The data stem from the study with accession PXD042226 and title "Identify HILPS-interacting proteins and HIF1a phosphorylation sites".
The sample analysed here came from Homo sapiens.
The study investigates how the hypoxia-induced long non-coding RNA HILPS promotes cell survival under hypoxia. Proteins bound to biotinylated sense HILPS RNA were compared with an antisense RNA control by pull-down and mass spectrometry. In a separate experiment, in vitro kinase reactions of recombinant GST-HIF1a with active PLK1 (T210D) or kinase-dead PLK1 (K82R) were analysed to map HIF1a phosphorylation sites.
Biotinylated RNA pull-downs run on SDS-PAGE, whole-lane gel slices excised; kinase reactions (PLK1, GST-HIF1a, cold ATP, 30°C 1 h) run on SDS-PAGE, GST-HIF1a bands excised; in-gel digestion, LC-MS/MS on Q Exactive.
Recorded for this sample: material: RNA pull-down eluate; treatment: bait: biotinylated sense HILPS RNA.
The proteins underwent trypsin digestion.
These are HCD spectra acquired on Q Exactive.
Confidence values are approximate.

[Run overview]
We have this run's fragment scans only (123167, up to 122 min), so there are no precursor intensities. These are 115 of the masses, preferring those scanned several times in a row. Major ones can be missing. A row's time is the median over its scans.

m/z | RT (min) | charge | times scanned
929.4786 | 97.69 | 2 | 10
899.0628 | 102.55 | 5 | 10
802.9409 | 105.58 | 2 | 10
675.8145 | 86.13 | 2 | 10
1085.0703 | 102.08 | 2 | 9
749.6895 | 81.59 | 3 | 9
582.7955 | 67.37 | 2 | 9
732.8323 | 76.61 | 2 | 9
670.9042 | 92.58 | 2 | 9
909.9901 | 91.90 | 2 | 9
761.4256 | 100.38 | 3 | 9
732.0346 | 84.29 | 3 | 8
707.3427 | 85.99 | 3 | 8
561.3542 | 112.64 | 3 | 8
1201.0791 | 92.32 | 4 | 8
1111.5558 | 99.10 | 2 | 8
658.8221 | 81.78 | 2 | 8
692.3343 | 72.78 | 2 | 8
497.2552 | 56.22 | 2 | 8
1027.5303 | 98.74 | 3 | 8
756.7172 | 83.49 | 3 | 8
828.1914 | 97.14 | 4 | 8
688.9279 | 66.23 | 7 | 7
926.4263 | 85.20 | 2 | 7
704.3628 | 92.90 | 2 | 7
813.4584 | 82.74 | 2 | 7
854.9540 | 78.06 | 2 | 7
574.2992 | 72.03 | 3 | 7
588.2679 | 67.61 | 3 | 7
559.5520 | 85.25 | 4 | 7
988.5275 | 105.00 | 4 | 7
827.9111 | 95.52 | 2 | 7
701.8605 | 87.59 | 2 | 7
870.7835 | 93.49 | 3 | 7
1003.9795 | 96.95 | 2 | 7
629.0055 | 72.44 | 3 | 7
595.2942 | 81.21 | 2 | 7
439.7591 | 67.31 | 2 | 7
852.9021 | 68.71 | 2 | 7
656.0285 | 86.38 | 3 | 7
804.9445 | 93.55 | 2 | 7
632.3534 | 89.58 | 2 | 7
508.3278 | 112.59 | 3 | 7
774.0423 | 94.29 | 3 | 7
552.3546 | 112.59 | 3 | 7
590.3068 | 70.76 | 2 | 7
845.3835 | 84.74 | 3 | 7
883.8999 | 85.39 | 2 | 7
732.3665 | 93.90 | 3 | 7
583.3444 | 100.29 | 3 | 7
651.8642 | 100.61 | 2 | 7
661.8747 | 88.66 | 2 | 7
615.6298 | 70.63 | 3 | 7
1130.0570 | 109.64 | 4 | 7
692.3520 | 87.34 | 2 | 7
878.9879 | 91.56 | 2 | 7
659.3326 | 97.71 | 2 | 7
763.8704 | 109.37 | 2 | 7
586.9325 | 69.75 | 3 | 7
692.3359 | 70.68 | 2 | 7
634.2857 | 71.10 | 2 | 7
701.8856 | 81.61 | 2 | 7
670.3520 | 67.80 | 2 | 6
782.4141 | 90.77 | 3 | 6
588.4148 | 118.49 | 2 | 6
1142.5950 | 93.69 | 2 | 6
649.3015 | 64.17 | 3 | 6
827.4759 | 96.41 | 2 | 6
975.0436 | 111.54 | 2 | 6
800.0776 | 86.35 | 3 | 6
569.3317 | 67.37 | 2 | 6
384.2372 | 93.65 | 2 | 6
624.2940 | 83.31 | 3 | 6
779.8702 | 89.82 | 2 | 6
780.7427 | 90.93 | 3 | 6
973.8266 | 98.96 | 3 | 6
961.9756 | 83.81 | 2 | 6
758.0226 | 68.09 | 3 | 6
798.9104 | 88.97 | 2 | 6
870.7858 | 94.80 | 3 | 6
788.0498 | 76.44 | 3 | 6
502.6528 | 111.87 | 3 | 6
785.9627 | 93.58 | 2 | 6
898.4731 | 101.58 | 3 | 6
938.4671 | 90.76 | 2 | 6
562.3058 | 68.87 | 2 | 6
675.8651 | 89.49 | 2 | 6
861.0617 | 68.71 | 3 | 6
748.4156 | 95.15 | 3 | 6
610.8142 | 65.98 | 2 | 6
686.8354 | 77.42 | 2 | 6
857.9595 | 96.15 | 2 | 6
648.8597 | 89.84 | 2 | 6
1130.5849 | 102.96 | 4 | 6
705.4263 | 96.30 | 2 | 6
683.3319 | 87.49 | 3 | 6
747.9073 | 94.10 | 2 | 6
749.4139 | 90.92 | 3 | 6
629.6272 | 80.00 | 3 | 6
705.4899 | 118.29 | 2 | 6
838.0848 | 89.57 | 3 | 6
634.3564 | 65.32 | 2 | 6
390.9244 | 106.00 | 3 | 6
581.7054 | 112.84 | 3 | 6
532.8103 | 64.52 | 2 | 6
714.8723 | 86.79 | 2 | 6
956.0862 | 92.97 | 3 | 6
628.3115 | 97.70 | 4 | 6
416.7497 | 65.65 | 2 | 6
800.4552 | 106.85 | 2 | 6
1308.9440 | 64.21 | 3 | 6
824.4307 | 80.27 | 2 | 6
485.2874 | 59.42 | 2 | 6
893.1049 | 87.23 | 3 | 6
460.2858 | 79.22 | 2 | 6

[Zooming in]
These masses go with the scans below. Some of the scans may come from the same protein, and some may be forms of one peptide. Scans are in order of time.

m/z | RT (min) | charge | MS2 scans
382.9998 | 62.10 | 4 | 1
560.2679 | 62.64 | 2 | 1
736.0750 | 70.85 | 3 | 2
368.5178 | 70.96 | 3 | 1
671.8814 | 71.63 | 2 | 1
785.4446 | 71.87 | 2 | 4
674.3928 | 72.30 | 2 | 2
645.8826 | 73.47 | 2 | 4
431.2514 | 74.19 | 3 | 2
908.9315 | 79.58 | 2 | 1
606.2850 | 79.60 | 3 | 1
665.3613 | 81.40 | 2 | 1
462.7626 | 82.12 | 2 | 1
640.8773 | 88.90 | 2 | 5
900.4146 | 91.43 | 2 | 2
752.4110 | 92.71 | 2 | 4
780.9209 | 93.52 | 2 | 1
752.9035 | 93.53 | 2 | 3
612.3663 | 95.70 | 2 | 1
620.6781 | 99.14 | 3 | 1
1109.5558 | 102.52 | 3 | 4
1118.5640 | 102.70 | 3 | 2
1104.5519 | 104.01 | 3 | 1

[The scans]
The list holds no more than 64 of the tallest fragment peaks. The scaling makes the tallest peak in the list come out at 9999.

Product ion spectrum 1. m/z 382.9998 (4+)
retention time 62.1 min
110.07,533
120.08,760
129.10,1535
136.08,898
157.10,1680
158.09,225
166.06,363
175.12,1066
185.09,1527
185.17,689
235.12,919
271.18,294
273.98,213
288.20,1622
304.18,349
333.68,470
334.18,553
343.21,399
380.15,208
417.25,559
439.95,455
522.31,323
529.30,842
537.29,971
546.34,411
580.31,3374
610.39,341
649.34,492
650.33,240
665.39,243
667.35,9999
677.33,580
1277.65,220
Annotated peaks:
- y1 +R, 175.12
- y4 +PHQ, 537.29
- y5 +K, 665.39
- y9++, 546.34
- y10++ +K, 610.39
- y1-NH3, 158.09
- a2, 185.17
- immonium H, 110.07
Candidate: IVPKSLLLKPHQR
Posterior probability: 90%
Competing matches: none in contention

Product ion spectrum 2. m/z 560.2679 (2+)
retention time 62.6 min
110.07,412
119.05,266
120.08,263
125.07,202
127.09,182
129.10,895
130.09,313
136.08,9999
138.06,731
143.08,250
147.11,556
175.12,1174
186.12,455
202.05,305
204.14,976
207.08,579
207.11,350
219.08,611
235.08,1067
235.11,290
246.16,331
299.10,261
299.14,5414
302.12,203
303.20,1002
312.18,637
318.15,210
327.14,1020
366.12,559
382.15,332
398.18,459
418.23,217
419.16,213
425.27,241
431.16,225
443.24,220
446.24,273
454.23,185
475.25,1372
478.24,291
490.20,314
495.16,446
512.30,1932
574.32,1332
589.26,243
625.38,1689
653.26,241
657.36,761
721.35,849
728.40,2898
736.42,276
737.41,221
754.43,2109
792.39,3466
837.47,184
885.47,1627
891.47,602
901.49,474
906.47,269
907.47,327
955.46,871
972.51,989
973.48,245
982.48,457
Annotated peaks:
- y1 +R, 175.12
- y2 +H, 312.18
- y3 +I, 425.27
- y4 +S, 512.30
- y5 +I, 625.38
- y6 +E, 754.43
- y7 +M, 885.47
- y7++, 443.24
- y8 +S, 972.51
- b2 +M(ox)S, 235.08
- b3 +M, 366.12
- b4 +E, 495.16
- y6-H2O, 736.42
- y6-NH3, 737.41
- y8-NH3, 955.46
- y8-NH3++, 478.24
- b3-CH4SO, 302.12
- b4-CH4SO, 431.16
- a2, 207.08
- immonium H, 110.07
Candidate: M(ox)SMEISIHR
Posterior probability: 99%
Competing matches: none in contention

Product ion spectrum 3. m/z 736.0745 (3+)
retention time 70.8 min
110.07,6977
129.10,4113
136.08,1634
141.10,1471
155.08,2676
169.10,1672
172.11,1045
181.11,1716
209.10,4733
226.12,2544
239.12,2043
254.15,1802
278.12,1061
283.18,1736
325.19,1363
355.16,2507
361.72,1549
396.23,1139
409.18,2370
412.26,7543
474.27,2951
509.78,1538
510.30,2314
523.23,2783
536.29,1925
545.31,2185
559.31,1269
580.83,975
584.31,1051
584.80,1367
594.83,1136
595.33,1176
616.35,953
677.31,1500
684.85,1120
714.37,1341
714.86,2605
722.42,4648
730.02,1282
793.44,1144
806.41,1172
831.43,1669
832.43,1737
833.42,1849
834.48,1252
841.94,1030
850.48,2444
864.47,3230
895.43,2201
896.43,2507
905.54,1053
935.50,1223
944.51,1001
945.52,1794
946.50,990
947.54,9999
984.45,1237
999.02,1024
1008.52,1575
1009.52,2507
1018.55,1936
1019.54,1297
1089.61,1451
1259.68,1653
Annotated peaks:
- y4, 412.26
- y8, 722.42
- y8++, 361.72
- y10 +GA, 850.48
- y11 +P, 947.54
- y11++, 474.27
- y13 +AA, 1089.61
- y13++, 545.31
- b2 +AP, 169.10
- b4 +AD, 355.16
- b10, 864.47
- b12 +PG, 1018.55
- b12++, 509.78
- b13++ +V, 559.31
- b14++ +A, 594.83
- b15 +A, 1259.68
- b23++, 946.50
- y1-H2O, 129.10
- a2, 141.10
- internal APG, 226.12
- internal GVP, 254.15
- internal PGK, 283.18
- internal AGVP, 325.19
- internal PGVAA, 396.23
- b14++ 13C, 595.33
Candidate: APADPGKAGVPGVAAPGAPAAAPPAK
Posterior probability: 90%
Competing matches: none in contention
Probable second peptide in the scan: HAAENPGKYNILGTNTIM(ox)DK/3 at m/z 735.03, with b2 209.10, y3 409.18, b5 523.23, b7 677.31, y8 895.43

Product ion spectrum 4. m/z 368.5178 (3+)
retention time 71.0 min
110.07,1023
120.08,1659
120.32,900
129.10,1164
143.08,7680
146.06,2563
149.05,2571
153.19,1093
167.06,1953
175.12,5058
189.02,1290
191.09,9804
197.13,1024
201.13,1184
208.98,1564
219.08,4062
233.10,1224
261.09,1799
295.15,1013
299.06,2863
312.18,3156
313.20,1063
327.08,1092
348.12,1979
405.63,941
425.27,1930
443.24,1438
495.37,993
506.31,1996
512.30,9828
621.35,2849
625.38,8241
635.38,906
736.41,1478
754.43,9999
Compared with scan 2, the neutral mass is about 15.99 Da lighter. Recurring here: that scan's y1, y2, y3, y4, y5, y6 and y7++. Moved by the same mass: scan 2's b2 to 219.08.
Annotated peaks:
- y1 +R, 175.12
- y2 +H, 312.18
- y3 +I, 425.27
- y4 +S, 512.30
- y5 +I, 625.38
- y5++, 313.20
- y6 +E, 754.43
- y7++ +M, 443.24
- b2 +MS, 219.08
- y2-NH3, 295.15
- y6-H2O, 736.41
- a2, 191.09
- internal IS, 201.13
- internal ME-CO, 233.10
- internal ME, 261.09
- internal SME, 348.12
- immonium H, 110.07
Candidate: MSMEISIHR
Posterior probability: 99%
Competing matches: none in contention

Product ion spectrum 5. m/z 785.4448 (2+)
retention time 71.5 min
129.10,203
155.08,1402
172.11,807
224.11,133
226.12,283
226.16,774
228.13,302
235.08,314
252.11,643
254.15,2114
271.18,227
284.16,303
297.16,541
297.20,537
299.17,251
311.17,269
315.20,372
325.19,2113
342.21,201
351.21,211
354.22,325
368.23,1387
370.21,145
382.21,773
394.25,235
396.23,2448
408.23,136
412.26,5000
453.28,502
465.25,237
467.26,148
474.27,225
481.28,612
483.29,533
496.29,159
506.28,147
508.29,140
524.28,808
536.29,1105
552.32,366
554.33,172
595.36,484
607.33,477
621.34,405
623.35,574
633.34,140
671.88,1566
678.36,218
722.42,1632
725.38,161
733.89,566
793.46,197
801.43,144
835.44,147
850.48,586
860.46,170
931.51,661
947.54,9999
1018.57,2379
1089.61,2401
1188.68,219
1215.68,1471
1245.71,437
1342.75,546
Against scan 3, the neutral mass is about 636.33 Da lighter. The peaks in common include that scan's y4, y8, y10, y11, y11++ and y13. Moved by the same mass: scan 3's b10 to 228.13 (b3 here), b15 to 623.35 (b8 here).
Annotated peaks:
- y3 +PAK, 315.20
- y4 +P, 412.26
- y5 +A, 483.29
- y6 +A, 554.33
- y8 +PA, 722.42
- y9 +A, 793.46
- y10 +G, 850.48
- y11 +P, 947.54
- y11++, 474.27
- y12 +A, 1018.57
- y13 +A, 1089.61
- y14 +V, 1188.68
- y15 +G, 1245.71
- y16 +P, 1342.75
- y16++, 671.88
- b3 +AGV, 228.13
- b4 +P, 325.19
- b5 +G, 382.21
- b6 +V, 481.28
- b7 +A, 552.32
- b8 +A, 623.35
- y1-H2O, 129.10
- y3-H2O, 297.20
- a5, 354.22
- a8, 595.36
- internal PG, 155.08
- internal APG, 226.12
- internal GVP, 254.15
- internal AAPG, 297.16
- internal GVAA, 299.17
- internal GVPG, 311.17
- internal PGVAA, 396.23
- internal PAAAP, 408.23
Candidate: AGVPGVAAPGAPAAAPPAK
Posterior probability: 99%
Competing matches: none in contention

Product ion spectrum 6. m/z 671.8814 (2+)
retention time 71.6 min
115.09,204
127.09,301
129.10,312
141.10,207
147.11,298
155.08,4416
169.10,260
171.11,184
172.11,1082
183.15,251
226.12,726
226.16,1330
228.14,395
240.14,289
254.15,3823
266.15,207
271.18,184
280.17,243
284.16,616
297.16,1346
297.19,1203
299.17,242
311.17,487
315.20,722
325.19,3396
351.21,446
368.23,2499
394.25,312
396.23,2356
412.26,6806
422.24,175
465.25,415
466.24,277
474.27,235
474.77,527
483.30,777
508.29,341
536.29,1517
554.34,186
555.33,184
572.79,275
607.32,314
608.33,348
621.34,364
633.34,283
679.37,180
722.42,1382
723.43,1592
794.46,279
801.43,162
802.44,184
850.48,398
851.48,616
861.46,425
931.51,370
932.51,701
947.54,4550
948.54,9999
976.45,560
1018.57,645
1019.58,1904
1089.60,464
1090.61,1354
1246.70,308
Relative to scan 5, the neutral mass is about 227.13 Da lighter. Recurring here: that scan's y5, y6, y8, y10, y11, y11++, y12 and y13. Moved by the same mass: that scan's b5 to 155.08 (b2 here), b6 to 254.15 (b3 here), b7 to 325.19 (b4 here), b8 to 396.23 (b5 here).
Annotated peaks:
- y1 +K, 147.11
- y3 +PA, 315.20
- y4 +P, 412.26
- y5 +A, 483.30
- y6 +A, 554.34
- y8 +PA, 722.42
- y10 +GA, 850.48
- y11 +P, 947.54
- y11++, 474.27
- y12 +A, 1018.57
- y13 +A, 1089.60
- b2 +PG, 155.08
- b3 +V, 254.15
- b4 +A, 325.19
- b5 +A, 396.23
- b8 +PGA, 621.34
- b12, 931.51
- y1-H2O, 129.10
- y3-H2O, 297.19
- y4-H2O, 394.25
- a2, 127.09
- a3, 226.16
- a5, 368.23
- internal AP-CO, 141.10
- internal AP, 169.10
- internal VA, 171.11
- internal APG, 226.12
- internal GVA, 228.14
- internal AAP, 240.14
- internal APP, 266.15
- internal AAPG, 297.16
- internal APAA, 311.17
Candidate: PGVAAPGAPAAAPPAK
Posterior probability: 99%
Competing matches: none in contention

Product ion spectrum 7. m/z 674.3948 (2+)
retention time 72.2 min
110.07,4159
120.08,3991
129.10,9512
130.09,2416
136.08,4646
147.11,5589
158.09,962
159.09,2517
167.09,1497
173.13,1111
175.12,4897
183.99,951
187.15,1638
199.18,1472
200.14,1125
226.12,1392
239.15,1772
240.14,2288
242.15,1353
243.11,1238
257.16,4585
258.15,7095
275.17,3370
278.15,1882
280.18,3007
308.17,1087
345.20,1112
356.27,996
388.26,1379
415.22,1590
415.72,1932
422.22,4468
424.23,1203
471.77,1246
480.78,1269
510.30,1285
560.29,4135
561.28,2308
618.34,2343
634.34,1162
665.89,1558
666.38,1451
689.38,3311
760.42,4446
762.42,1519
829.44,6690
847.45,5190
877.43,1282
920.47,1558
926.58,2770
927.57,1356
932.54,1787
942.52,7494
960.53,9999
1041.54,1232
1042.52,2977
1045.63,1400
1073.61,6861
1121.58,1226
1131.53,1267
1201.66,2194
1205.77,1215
Annotated peaks:
- y1 +K, 147.11
- y2 +Q, 275.17
- y3 +I, 388.26
- y9, 926.58
- b2 +H(cam)I, 308.17
- b3 +N, 422.22
- b5 +PV, 618.34
- b6 +A, 689.38
- b6++, 345.20
- b7 +A, 760.42
- b8 +S, 847.45
- b8++, 424.23
- b9 +L, 960.53
- b9++, 480.78
- b10 +I, 1073.61
- b11 +Q, 1201.66
- y1-H2O, 129.10
- y1-NH3, 130.09
- y2-H2O, 257.16
- y2-NH3, 258.15
- b8-H2O, 829.44
- b8-H2O++, 415.22
- b9-H2O, 942.52
- b9-H2O++, 471.77
- a1, 167.09
- a2, 280.18
- a9, 932.54
- a10, 1045.63
- precursor-NH3++, 665.89
- internal IQ, 242.15
- immonium H, 110.07
Candidate: H(cam)INPVAASLIQK
Posterior probability: 55%
Competing matches: (cam)-HINPVAASLIQK (confidence 15%); other (confidence 30%)
The fragments leave the site open.

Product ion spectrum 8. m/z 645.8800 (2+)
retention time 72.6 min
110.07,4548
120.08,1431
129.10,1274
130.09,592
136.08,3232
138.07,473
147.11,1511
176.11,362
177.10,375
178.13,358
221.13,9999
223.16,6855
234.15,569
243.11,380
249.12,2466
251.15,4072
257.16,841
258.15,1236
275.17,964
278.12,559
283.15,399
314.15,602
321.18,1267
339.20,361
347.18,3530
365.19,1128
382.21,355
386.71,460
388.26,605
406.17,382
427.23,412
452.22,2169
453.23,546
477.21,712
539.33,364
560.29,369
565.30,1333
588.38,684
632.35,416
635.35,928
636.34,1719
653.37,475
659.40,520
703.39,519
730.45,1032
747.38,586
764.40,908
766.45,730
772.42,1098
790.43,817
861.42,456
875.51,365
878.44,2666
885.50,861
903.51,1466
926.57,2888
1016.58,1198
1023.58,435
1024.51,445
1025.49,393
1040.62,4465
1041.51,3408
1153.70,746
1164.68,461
Annotated peaks:
- y1 +K, 147.11
- y2 +Q, 275.17
- y3 +I, 388.26
- y5 +SL, 588.38
- y6 +A, 659.40
- y7 +A, 730.45
- y9 +PV, 926.57
- y10 +N, 1040.62
- y11 +I, 1153.70
- b2 +HI, 251.15
- b3 +N, 365.19
- b6 +PVA, 632.35
- b7 +A, 703.39
- b8 +S, 790.43
- b9 +L, 903.51
- b10 +I, 1016.58
- y1-H2O, 129.10
- y1-NH3, 130.09
- y2-H2O, 257.16
- y2-NH3, 258.15
- y10-NH3, 1023.58
- b3-H2O, 347.18
- b8-H2O, 772.42
- b8-H2O++, 386.71
- b9-H2O, 885.50
- a2, 223.16
- a9, 875.51
- internal PVAA, 339.20
- internal NPVA, 382.21
- internal PVAASL, 539.33
- immonium H, 110.07
Candidate: HINPVAASLIQK
Posterior probability: 99%
Competing matches: none in contention
Probable second peptide in the scan: TFYNQAIMSSK/2 at m/z 645.31, with y2 234.15, b2 249.12, y3 321.18, y4 452.22, y5 565.30, y6 636.34, y7 764.40, y8 878.44, y9 1041.51

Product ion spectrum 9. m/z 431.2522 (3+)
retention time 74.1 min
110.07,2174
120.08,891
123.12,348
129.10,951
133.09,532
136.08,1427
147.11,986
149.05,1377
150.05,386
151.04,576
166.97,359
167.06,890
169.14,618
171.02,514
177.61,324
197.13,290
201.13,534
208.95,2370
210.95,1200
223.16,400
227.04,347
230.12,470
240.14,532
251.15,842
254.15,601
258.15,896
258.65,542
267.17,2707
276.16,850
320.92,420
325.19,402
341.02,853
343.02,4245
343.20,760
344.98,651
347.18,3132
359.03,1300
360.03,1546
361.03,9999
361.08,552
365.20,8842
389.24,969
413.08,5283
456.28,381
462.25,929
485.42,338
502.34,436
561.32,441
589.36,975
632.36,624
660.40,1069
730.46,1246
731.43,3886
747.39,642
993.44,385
Relative to scan 8, the neutral mass is about 0.99 Da heavier. Recurring here: that scan's b2, b3, b6 and y1. Shifted by that mass: that scan's y2 to 276.16, y3 to 389.24, y5 to 589.36, y6 to 660.40, y7 to 731.43.
Annotated peaks:
- y1 +K, 147.11
- y2 +Q(deam), 276.16
- y3 +I, 389.24
- y4 +L, 502.34
- y5 +S, 589.36
- y6 +A, 660.40
- y7 +A, 731.43
- b2 +HI, 251.15
- b3 +N, 365.20
- b4 +P, 462.25
- b5 +V, 561.32
- b6 +A, 632.36
- y1-H2O, 129.10
- y2-H2O, 258.15
- b3-H2O, 347.18
- b7-H2O++, 343.20
- a2, 223.16
- internal AAS, 230.12
- internal INP, 325.19
- immonium H, 110.07
Candidate: HINPVAASLIQ(deam)K
Posterior probability: 99%
Competing matches: none in contention

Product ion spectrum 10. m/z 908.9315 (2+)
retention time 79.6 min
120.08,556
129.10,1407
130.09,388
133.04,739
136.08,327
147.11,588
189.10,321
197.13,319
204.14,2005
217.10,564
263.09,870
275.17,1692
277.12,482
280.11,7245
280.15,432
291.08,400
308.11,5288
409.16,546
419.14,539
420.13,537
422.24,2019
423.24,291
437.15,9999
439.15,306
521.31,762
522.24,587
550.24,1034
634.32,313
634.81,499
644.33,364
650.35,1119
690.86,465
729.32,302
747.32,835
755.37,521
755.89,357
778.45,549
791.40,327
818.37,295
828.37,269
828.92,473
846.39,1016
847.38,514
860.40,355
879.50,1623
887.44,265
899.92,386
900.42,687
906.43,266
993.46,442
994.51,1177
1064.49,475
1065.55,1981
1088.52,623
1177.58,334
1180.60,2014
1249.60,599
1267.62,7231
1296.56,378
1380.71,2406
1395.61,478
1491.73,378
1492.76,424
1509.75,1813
Annotated peaks:
- y1 +K, 147.11
- y2 +G, 204.14
- y3 +A, 275.17
- y4 +F, 422.24
- y5 +V, 521.31
- y6 +E, 650.35
- y7 +K, 778.45
- y8 +T, 879.50
- y9 +D, 994.51
- y10 +A, 1065.55
- y11 +D, 1180.60
- y12 +S, 1267.62
- y12++, 634.32
- y13 +I, 1380.71
- y13++, 690.86
- y14 +E, 1509.75
- y14++, 755.37
- y15++ +F, 828.92
- b2 +C(cam)F, 308.11
- b3 +E, 437.15
- b4 +I, 550.24
- b11, 1296.56
- b12 +V, 1395.61
- y1-H2O, 129.10
- y1-NH3, 130.09
- y12-H2O, 1249.60
- y14-H2O, 1491.73
- b3-H2O, 419.14
- a1, 133.04
- a2, 280.11
- a3, 409.16
- a4, 522.24
- precursor-H2O++, 899.92
- precursor-NH3++, 900.42
- internal FE, 277.12
- immonium F, 120.08
Candidate: C(cam)FEISDADTKEVFAGK
Posterior probability: 99%
Competing matches: none in contention

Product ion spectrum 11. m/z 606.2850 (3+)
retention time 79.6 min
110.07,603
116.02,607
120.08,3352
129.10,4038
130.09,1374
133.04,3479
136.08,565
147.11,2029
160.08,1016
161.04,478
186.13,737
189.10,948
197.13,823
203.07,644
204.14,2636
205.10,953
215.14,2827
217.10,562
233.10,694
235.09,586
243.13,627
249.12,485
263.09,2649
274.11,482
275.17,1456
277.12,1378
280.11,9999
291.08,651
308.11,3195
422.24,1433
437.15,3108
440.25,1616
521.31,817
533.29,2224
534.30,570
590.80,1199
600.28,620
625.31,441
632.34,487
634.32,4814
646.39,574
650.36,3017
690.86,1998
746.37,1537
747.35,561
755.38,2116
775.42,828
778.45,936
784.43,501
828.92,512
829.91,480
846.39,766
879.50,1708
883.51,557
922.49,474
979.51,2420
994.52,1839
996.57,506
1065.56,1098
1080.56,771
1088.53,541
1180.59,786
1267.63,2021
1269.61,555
The same neutral mass as scan 10, in a different charge state and at about the same time. Shared peaks include that scan's y9, y10, y11, y12, y12++, y13++, y14++ and y15++.
Annotated peaks:
- y1 +K, 147.11
- y2 +G, 204.14
- y3 +A, 275.17
- y4 +F, 422.24
- y5 +V, 521.31
- y6 +E, 650.36
- y7 +K, 778.45
- y8 +T, 879.50
- y8++, 440.25
- y9 +D, 994.52
- y10 +A, 1065.56
- y10++, 533.29
- y11 +D, 1180.59
- y11++, 590.80
- y12 +S, 1267.63
- y12++, 634.32
- y13++ +I, 690.86
- y14++ +E, 755.38
- y15++ +F, 828.92
- b2 +C(cam)F, 308.11
- b3 +E, 437.15
- y1-H2O, 129.10
- y1-NH3, 130.09
- y2-H2O, 186.13
- y6-H2O, 632.34
- y12-H2O++, 625.31
- y14-H2O++, 746.37
- a1, 133.04
- a2, 280.11
- precursor-H2O+++, 600.28
- internal SD, 203.07
- internal EI-CO, 215.14
- internal EI, 243.13
- internal FE-CO, 249.12
- internal FE, 277.12
- immonium F, 120.08
Candidate: C(cam)FEISDADTKEVFAGK
Posterior probability: 90%
Competing matches: none in contention

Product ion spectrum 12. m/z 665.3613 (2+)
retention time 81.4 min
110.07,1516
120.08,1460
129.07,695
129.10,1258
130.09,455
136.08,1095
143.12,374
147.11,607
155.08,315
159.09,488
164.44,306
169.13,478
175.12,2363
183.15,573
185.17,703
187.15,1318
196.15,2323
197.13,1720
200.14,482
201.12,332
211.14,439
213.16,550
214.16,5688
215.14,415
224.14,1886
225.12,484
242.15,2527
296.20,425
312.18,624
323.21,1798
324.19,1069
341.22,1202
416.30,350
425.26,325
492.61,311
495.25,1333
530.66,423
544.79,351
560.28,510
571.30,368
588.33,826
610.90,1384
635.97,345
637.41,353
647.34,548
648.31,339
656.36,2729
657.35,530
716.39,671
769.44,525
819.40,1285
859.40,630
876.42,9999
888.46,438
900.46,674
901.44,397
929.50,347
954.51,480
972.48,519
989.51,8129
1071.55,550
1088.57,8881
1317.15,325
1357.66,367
Annotated peaks:
- y1 +R, 175.12
- y2 +H, 312.18
- y3 +L, 425.26
- y4 +Y, 588.33
- y5 +Q, 716.39
- y6 +C, 819.40
- y7 +G, 876.42
- y8 +L, 989.51
- y8++, 495.25
- y9 +V, 1088.57
- y9++, 544.79
- b2 +QI, 242.15
- b3 +V, 341.22
- y4-NH3, 571.30
- y7-NH3, 859.40
- y8-NH3, 972.48
- y9-NH3, 1071.55
- b2-H2O, 224.14
- b2-NH3, 225.12
- b3-H2O, 323.21
- b3-NH3, 324.19
- a2, 214.16
- precursor-H2O++, 656.36
- internal IV-CO, 185.17
- internal IV, 213.16
- immonium H, 110.07
- immonium Y, 136.08
Candidate: QIVLGCQYLHR
Posterior probability: 99%
Competing matches: none in contention

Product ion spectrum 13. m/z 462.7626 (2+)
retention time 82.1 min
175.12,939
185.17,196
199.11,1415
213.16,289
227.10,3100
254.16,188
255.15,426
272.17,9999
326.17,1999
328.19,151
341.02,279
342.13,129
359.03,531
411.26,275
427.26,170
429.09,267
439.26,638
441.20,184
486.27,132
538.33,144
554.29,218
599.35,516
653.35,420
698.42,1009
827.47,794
Annotated peaks:
- y1 +R, 175.12
- y2 +P, 272.17
- y4 +VD, 486.27
- y5 +L, 599.35
- y6 +V, 698.42
- y7 +E, 827.47
- b2 +PE, 227.10
- b3 +V, 326.17
- b4 +L, 439.26
- b5 +V, 538.33
- b6 +D, 653.35
- y2-H2O, 254.16
- y2-NH3, 255.15
- a2, 199.11
- a4, 411.26
- internal VL-CO, 185.17
- internal VL, 213.16
- internal LVD, 328.19
- internal VLVD, 427.26
Candidate: PEVLVDPR
Posterior probability: 99%
Competing matches: none in contention

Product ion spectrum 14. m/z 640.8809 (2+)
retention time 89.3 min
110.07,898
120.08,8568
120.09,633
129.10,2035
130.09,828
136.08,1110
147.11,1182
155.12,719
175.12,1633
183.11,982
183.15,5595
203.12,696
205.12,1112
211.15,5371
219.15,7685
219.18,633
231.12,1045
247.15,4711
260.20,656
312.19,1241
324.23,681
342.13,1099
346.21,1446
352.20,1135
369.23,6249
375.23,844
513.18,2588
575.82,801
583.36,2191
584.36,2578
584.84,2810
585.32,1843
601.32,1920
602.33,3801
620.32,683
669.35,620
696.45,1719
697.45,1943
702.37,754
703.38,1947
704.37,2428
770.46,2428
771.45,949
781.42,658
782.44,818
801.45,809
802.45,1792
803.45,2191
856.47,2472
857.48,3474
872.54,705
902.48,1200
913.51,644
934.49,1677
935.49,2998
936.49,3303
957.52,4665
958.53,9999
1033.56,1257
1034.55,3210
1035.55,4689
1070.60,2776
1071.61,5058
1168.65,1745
Annotated peaks:
- y1 +R, 175.12
- y3 +PP, 369.23
- y5 +TI, 583.36
- y6 +L, 696.45
- y7 +C(cam), 856.47
- y8 +T, 957.52
- y9 +I, 1070.60
- b2 +LP, 211.15
- b3 +I, 324.23
- b5 +TC(cam), 585.32
- y3-NH3, 352.20
- y10-NH3++, 575.82
- b7-H2O, 781.42
- a2, 183.15
- internal PIT, 312.19
Candidate: LPITC(cam)LTIPPR
Posterior probability: 90%
Competing matches: none in contention

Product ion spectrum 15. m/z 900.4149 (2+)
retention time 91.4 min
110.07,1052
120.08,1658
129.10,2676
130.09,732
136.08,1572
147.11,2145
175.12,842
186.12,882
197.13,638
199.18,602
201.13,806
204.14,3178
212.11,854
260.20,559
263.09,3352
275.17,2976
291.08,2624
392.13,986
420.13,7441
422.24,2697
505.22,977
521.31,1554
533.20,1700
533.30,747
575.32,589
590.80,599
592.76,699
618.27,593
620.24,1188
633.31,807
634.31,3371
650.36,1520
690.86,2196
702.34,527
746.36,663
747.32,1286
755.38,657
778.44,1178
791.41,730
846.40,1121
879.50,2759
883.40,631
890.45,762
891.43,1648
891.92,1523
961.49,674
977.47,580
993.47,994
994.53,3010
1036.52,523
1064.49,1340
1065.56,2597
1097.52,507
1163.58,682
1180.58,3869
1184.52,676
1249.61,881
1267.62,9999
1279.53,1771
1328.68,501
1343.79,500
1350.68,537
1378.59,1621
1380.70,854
Compared with scan 11, this peptide measures about 17.02 Da lighter. Recurring here: scan 11's y9, y10, y11, y11++, y12, y12++, y13++ and y14++. Moved by the same mass: that scan's b2 to 291.08, b3 to 420.13.
Annotated peaks:
- y1 +K, 147.11
- y2 +G, 204.14
- y3 +A, 275.17
- y4 +F, 422.24
- y5 +V, 521.31
- y6 +E, 650.36
- y7 +K, 778.44
- y8 +T, 879.50
- y9 +D, 994.53
- y10 +A, 1065.56
- y11 +D, 1180.58
- y11++, 590.80
- y12 +S, 1267.62
- y12++, 634.31
- y13 +I, 1380.70
- y13++, 690.86
- y14++ +E, 755.38
- b2 +C(pyrocam)F, 291.08
- b3 +E, 420.13
- b5 +IS, 620.24
- b11, 1279.53
- b12 +V, 1378.59
- y1-H2O, 129.10
- y1-NH3, 130.09
- y2-H2O, 186.12
- y12-H2O, 1249.61
- a2, 263.09
- a3, 392.13
- precursor-NH3++, 891.92
- internal IS, 201.13
- immonium F, 120.08
Candidate: C(pyrocam)FEISDADTKEVFAGK
Posterior probability: 75%
Competing matches: other (confidence 25%)

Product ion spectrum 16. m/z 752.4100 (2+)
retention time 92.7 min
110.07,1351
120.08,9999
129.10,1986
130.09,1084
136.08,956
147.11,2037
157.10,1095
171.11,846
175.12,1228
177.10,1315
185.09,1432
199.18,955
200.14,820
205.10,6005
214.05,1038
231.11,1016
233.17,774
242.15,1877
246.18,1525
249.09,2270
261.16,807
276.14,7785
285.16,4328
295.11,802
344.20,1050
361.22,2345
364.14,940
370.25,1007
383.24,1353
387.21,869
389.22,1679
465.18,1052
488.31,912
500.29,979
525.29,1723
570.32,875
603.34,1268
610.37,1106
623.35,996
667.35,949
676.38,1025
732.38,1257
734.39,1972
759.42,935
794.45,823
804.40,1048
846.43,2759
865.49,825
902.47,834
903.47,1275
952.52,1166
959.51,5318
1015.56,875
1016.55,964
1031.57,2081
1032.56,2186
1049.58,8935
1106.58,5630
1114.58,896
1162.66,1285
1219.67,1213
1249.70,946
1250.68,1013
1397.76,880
Annotated peaks:
- y1 +K, 147.11
- y2 +V, 246.18
- y4 +LE, 488.31
- y5 +D, 603.34
- y6 +E, 732.38
- y7 +N, 846.43
- y8 +L, 959.51
- y9 +F, 1106.58
- y10 +L, 1219.67
- y11++ +N, 667.35
- b2 +LG, 171.11
- b3 +N, 285.16
- y1-H2O, 129.10
- y1-NH3, 130.09
- immonium F, 120.08
Candidate: LGNLFLNEDLEVK
Posterior probability: 99%
Competing matches: none in contention

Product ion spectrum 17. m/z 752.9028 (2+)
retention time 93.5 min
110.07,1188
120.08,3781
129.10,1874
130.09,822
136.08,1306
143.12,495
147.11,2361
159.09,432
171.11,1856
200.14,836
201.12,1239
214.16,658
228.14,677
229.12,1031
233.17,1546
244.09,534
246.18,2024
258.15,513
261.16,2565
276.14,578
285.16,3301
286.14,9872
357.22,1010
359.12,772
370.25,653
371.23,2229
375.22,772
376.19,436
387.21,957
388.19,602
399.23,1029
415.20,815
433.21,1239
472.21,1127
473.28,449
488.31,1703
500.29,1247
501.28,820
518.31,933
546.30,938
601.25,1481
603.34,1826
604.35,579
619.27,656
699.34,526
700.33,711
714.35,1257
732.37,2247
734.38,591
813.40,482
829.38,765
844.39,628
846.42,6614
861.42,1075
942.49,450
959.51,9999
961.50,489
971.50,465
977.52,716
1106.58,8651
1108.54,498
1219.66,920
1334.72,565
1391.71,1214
Compared with scan 16, this peptide measures about 0.99 Da heavier. The peaks in common include scan 16's y2, y4, y5, y6, y7, y8, y9 and y10. Shifted by that mass: that scan's b3 to 286.14.
Annotated peaks:
- y1 +K, 147.11
- y2 +V, 246.18
- y3 +E, 375.22
- y4 +L, 488.31
- y5 +D, 603.34
- y6 +E, 732.37
- y7 +N, 846.42
- y8 +L, 959.51
- y9 +F, 1106.58
- y10 +L, 1219.66
- y12 +GN(deam), 1391.71
- b2 +LG, 171.11
- b3 +N(deam), 286.14
- b4 +L, 399.23
- b5 +F, 546.30
- y1-H2O, 129.10
- y1-NH3, 130.09
- y3-H2O, 357.22
- y7-NH3++, 415.20
- y8-NH3, 942.49
- a2, 143.12
- a3, 258.15
- a4, 371.23
- internal LN-CO, 200.14
- internal N(deam)L-CO, 201.12
- internal LN, 228.14
- internal N(deam)L, 229.12
- internal LF-CO, 233.17
- internal NE, 244.09
- internal LF, 261.16
- internal NED, 359.12
- internal N(deam)LF, 376.19
- internal GN(deam)LF, 433.21
- internal LNED, 472.21
- immonium F, 120.08
Candidate: LGN(deam)LFLNEDLEVK
Posterior probability: 99%
Competing matches: none in contention

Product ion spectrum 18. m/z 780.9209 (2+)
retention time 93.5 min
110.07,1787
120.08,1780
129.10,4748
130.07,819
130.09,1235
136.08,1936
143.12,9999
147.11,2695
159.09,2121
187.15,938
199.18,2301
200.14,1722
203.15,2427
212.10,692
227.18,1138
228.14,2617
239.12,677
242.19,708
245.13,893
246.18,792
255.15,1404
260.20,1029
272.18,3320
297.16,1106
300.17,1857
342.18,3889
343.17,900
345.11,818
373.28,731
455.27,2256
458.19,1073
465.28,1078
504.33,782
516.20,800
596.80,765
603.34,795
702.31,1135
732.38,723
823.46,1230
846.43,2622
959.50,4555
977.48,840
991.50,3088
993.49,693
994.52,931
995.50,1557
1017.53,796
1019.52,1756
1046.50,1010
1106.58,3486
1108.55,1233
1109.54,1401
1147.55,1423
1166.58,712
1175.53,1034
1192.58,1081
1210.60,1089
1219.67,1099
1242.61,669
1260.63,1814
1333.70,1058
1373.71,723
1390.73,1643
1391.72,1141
Relative to scan 16, this peptide measures about 57.02 Da heavier. Shared peaks include scan 16's y1, y2, y5, y6, y7, y8, y9 and y10. Shifted by that mass: that scan's b2 to 228.14, b3 to 342.18.
Annotated peaks:
- y1 +K, 147.11
- y2 +V, 246.18
- y5 +DLE, 603.34
- y6 +E, 732.38
- y7 +N, 846.43
- y8 +L, 959.50
- y9 +F, 1106.58
- y10 +L, 1219.67
- y11 +N, 1333.70
- y12 +G, 1390.73
- b2 +(cam)-LG, 228.14
- b3 +N, 342.18
- b4 +L, 455.27
- y1-H2O, 129.10
- y1-NH3, 130.09
- y12-NH3, 1373.71
- a1, 143.12
- a2, 200.14
- immonium F, 120.08
Candidate: (cam)-LGNLFLNEDLEVK
Posterior probability: 85%
Competing matches: other (confidence 15%)

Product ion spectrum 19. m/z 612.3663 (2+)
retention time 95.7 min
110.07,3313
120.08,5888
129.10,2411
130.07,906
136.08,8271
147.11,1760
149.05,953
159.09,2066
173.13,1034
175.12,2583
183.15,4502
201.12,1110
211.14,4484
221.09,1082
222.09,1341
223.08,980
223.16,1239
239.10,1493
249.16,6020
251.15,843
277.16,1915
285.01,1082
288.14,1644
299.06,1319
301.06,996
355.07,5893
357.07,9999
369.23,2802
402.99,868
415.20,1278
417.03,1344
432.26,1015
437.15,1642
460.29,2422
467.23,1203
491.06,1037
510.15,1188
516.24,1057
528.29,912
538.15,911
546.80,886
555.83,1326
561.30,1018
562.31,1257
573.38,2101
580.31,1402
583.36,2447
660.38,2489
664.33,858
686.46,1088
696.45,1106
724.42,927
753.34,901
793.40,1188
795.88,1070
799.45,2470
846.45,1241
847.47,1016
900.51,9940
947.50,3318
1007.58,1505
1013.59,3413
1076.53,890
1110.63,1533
Against scan 14, this peptide measures about 57.03 Da lighter. Recurring here: that scan's b2, y1, y3, y5 and y6. Shifted by that mass: scan 14's b5 to 528.29, y7 to 799.45, y8 to 900.51, y9 to 1013.59.
Annotated peaks:
- y1 +R, 175.12
- y3 +PP, 369.23
- y5 +TI, 583.36
- y6 +L, 696.45
- y7 +C, 799.45
- y8 +T, 900.51
- y9 +I, 1013.59
- y10 +P, 1110.63
- y10++, 555.83
- b2 +LP, 211.14
- b5 +ITC, 528.29
- b7-H2O, 724.42
- a2, 183.15
- internal PITC, 415.20
Candidate: LPITCLTIPPR
Posterior probability: 99%
Competing matches: none in contention

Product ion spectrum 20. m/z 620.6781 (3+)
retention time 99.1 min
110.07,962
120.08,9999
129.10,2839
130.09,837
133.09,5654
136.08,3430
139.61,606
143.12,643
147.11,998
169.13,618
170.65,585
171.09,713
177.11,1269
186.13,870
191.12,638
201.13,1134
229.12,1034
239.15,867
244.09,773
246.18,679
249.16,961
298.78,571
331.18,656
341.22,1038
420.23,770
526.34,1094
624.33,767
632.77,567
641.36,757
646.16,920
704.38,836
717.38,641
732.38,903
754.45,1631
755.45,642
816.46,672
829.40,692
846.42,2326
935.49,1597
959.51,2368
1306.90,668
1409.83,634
Relative to scan 18, this peptide measures about 299.19 Da heavier. Recurring here: that scan's y1, y2, y6, y7 and y8. Shifted by that mass: that scan's b3 to 641.36 (b6 here), b4 to 754.45 (b7 here).
Annotated peaks:
- y1 +K, 147.11
- y2 +V, 246.18
- y6, 732.38
- y7 +N, 846.42
- y8 +L, 959.51
- y14++, 816.46
- b2 +DL, 229.12
- b6, 641.36
- b7 +L, 754.45
- y1-H2O, 129.10
- y1-NH3, 130.09
- y7-NH3, 829.40
- b6-NH3, 624.33
- a2, 201.13
- internal NE, 244.09
- immonium F, 120.08
Candidate: DLKLGNLFLNEDLEVK
Posterior probability: 99%
Competing matches: none in contention

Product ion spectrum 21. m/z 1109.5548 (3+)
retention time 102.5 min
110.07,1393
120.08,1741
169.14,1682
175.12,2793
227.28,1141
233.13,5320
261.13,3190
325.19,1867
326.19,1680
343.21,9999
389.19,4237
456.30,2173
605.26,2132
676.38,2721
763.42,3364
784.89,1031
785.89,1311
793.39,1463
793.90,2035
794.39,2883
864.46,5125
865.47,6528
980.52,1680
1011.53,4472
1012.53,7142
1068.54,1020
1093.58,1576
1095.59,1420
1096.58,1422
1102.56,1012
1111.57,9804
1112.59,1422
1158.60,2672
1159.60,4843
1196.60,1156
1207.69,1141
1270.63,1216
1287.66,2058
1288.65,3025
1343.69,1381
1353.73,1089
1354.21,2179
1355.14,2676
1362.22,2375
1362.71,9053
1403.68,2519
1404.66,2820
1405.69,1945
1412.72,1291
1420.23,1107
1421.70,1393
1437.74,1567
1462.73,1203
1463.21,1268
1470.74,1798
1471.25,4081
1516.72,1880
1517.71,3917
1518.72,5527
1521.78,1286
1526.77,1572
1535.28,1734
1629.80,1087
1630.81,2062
Annotated peaks:
- y1 +R, 175.12
- y3 +PA, 343.21
- y4 +I, 456.30
- y6 +GY, 676.38
- y7 +S, 763.42
- y8 +T, 864.46
- y9 +F, 1011.53
- y10 +F, 1158.60
- y11 +E, 1287.66
- y13 +ND, 1516.72
- y14 +L, 1629.80
- b2 +M(ox)L, 261.13
- b3 +Q, 389.19
- b5 +TD, 605.26
- y3-NH3, 326.19
- y11-NH3, 1270.63
- b3-CH4SO, 325.19
- b13-H2O, 1437.74
- a2, 233.13
- immonium F, 120.08
- y14 13C, 1630.81
Candidate: M(ox)LQTDPTARPTINELLNDEFFTSGYIPAR
Posterior probability: 99%
Competing matches: none in contention

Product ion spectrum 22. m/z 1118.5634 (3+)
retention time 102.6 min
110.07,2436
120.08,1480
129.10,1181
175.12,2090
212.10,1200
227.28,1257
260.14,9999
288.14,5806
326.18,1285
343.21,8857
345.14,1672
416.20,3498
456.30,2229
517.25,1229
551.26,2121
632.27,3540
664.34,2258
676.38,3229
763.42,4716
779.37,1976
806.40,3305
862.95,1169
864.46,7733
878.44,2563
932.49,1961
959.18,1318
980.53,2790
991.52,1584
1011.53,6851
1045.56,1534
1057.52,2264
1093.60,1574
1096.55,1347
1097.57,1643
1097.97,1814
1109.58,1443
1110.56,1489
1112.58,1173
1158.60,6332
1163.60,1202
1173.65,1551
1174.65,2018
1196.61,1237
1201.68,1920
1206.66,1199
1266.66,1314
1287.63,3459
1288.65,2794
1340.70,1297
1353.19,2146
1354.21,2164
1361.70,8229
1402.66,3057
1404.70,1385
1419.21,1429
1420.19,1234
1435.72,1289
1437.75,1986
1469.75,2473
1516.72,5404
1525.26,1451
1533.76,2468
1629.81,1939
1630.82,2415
Relative to scan 21, the neutral mass is about 27.03 Da heavier. Shared peaks include scan 21's y4, y6, y7, y8, y9, y10, y13 and y14.
Annotated peaks:
- y1 +R, 175.12
- y3 +PA, 343.21
- y4 +I, 456.30
- y6 +GY, 676.38
- y7 +S, 763.42
- y8 +T, 864.46
- y9 +F, 1011.53
- y10 +F, 1158.60
- y11 +E, 1287.63
- y12 +D, 1402.66
- y13 +N, 1516.72
- y14 +L, 1629.81
- y24++, 1361.70
- y25++ +D, 1419.21
- y26++ +T, 1469.75
- y27++ +Q, 1533.76
- b2 +(carb)-ML, 288.14
- b3 +Q, 416.20
- b4 +T, 517.25
- b5 +D, 632.27
- b9, 1057.52
- b14++, 806.40
- b15++ +L, 862.95
- y3-NH3, 326.18
- y24-NH3++, 1353.19
- y27-NH3++, 1525.26
- a2, 260.14
- internal QTD, 345.14
- immonium F, 120.08
- y14 13C, 1630.82
Candidate: (carb)-MLQTDPTARPTINELLNDEFFTSGYIPAR
Posterior probability: 85%
Competing matches: other (confidence 15%)

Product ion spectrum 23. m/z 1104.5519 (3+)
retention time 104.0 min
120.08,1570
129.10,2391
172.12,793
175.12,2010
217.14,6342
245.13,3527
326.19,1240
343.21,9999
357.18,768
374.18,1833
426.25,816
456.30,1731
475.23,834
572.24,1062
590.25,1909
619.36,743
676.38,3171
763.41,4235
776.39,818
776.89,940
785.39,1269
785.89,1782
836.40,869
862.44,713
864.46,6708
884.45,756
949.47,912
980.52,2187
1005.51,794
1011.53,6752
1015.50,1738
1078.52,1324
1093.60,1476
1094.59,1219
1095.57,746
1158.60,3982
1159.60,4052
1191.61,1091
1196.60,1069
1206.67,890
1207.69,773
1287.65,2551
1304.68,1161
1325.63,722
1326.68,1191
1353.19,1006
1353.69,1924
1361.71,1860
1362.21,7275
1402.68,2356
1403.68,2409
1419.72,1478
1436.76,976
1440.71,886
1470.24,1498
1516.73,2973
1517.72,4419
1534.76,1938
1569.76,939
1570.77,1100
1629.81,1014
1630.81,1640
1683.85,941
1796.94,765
Against scan 21, this peptide measures about 15.01 Da lighter. The peaks in common include scan 21's y6, y7, y8, y9, y10, y11, y13 and y14. Shifted by that mass: scan 21's b3 to 374.18, b5 to 590.25.
Annotated peaks:
- y1 +R, 175.12
- y3 +PA, 343.21
- y4 +I, 456.30
- y5 +Y, 619.36
- y6 +G, 676.38
- y7 +S, 763.41
- y8 +T, 864.46
- y9 +F, 1011.53
- y10 +F, 1158.60
- y11 +E, 1287.65
- y12 +D, 1402.68
- y13 +N, 1516.73
- y14 +L, 1629.81
- y24++, 1361.71
- b2 +ML, 245.13
- b3 +Q(deam), 374.18
- b4 +T, 475.23
- b5 +D, 590.25
- b9, 1015.50
- b12 +PTI, 1326.68
- b13 +N, 1440.71
- b14 +E, 1569.76
- b14++, 785.39
- y3-NH3, 326.19
- y23-NH3++, 1304.68
- y24-NH3++, 1353.19
- b5-H2O, 572.24
- b14-H2O++, 776.39
- a2, 217.14
- internal INE, 357.18
- internal PTAR, 426.25
- immonium F, 120.08
- b14-H2O++ 13C, 776.89
- b14++ 13C, 785.89
- y10 13C, 1159.60
- y24-NH3++ 13C, 1353.69
- y12 13C, 1403.68
- y13 13C, 1517.72
- b14 13C, 1570.77
- y14 13C, 1630.81
Candidate: MLQ(deam)TDPTARPTINELLNDEFFTSGYIPAR
Posterior probability: 98%
Competing matches: none in contention

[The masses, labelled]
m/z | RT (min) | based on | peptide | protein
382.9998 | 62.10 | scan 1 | IVPKSLLLKPHQR | PLK1
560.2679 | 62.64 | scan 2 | M(ox)SMEISIHR | PLK1
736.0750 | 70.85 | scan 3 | APADPGKAGVPGVAAPGAPAAAPPAK | PLK1
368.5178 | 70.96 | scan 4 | MSMEISIHR | PLK1
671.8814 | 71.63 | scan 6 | PGVAAPGAPAAAPPAK | PLK1
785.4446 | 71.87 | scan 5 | AGVPGVAAPGAPAAAPPAK | PLK1
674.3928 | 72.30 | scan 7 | H(cam)INPVAASLIQK (uncertain) | PLK1, if the peptide is right
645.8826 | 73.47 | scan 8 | HINPVAASLIQK | PLK1
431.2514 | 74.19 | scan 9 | HINPVAASLIQ(deam)K | PLK1
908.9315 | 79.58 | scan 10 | C(cam)FEISDADTKEVFAGK | PLK1
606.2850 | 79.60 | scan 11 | C(cam)FEISDADTKEVFAGK | PLK1
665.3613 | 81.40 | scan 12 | QIVLGCQYLHR | PLK1
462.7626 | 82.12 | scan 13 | PEVLVDPR | PLK1
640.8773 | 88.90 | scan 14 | LPITC(cam)LTIPPR | PLK1
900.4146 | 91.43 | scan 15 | C(pyrocam)FEISDADTKEVFAGK (uncertain) | PLK1, if the peptide is right
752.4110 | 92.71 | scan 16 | LGNLFLNEDLEVK | PLK1
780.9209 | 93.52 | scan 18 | (cam)-LGNLFLNEDLEVK | PLK1
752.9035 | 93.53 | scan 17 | LGN(deam)LFLNEDLEVK | PLK1
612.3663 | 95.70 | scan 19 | LPITCLTIPPR | PLK1
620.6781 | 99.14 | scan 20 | DLKLGNLFLNEDLEVK | PLK1
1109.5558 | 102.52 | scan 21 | M(ox)LQTDPTARPTINELLNDEFFTSGYIPAR | PLK1
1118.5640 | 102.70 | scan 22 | (carb)-MLQTDPTARPTINELLNDEFFTSGYIPAR | PLK1
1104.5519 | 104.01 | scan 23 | MLQ(deam)TDPTARPTINELLNDEFFTSGYIPAR | PLK1

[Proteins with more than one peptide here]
- Scans 1, 2, 3, 4, 5, 6, 8, 9, 10, 11, 12, 13, 14, 16, 17, 18, 19, 20, 21, 22 and 23: 13 peptides of Serine/threonine-protein kinase PLK1 (PLK1, P53350). These scans cover residues 13-38, 41-48, 67-95, 98-106, 159-169, 176-191 and 273-324 of its 603 residues. Scans 7 and 15 may belong here too.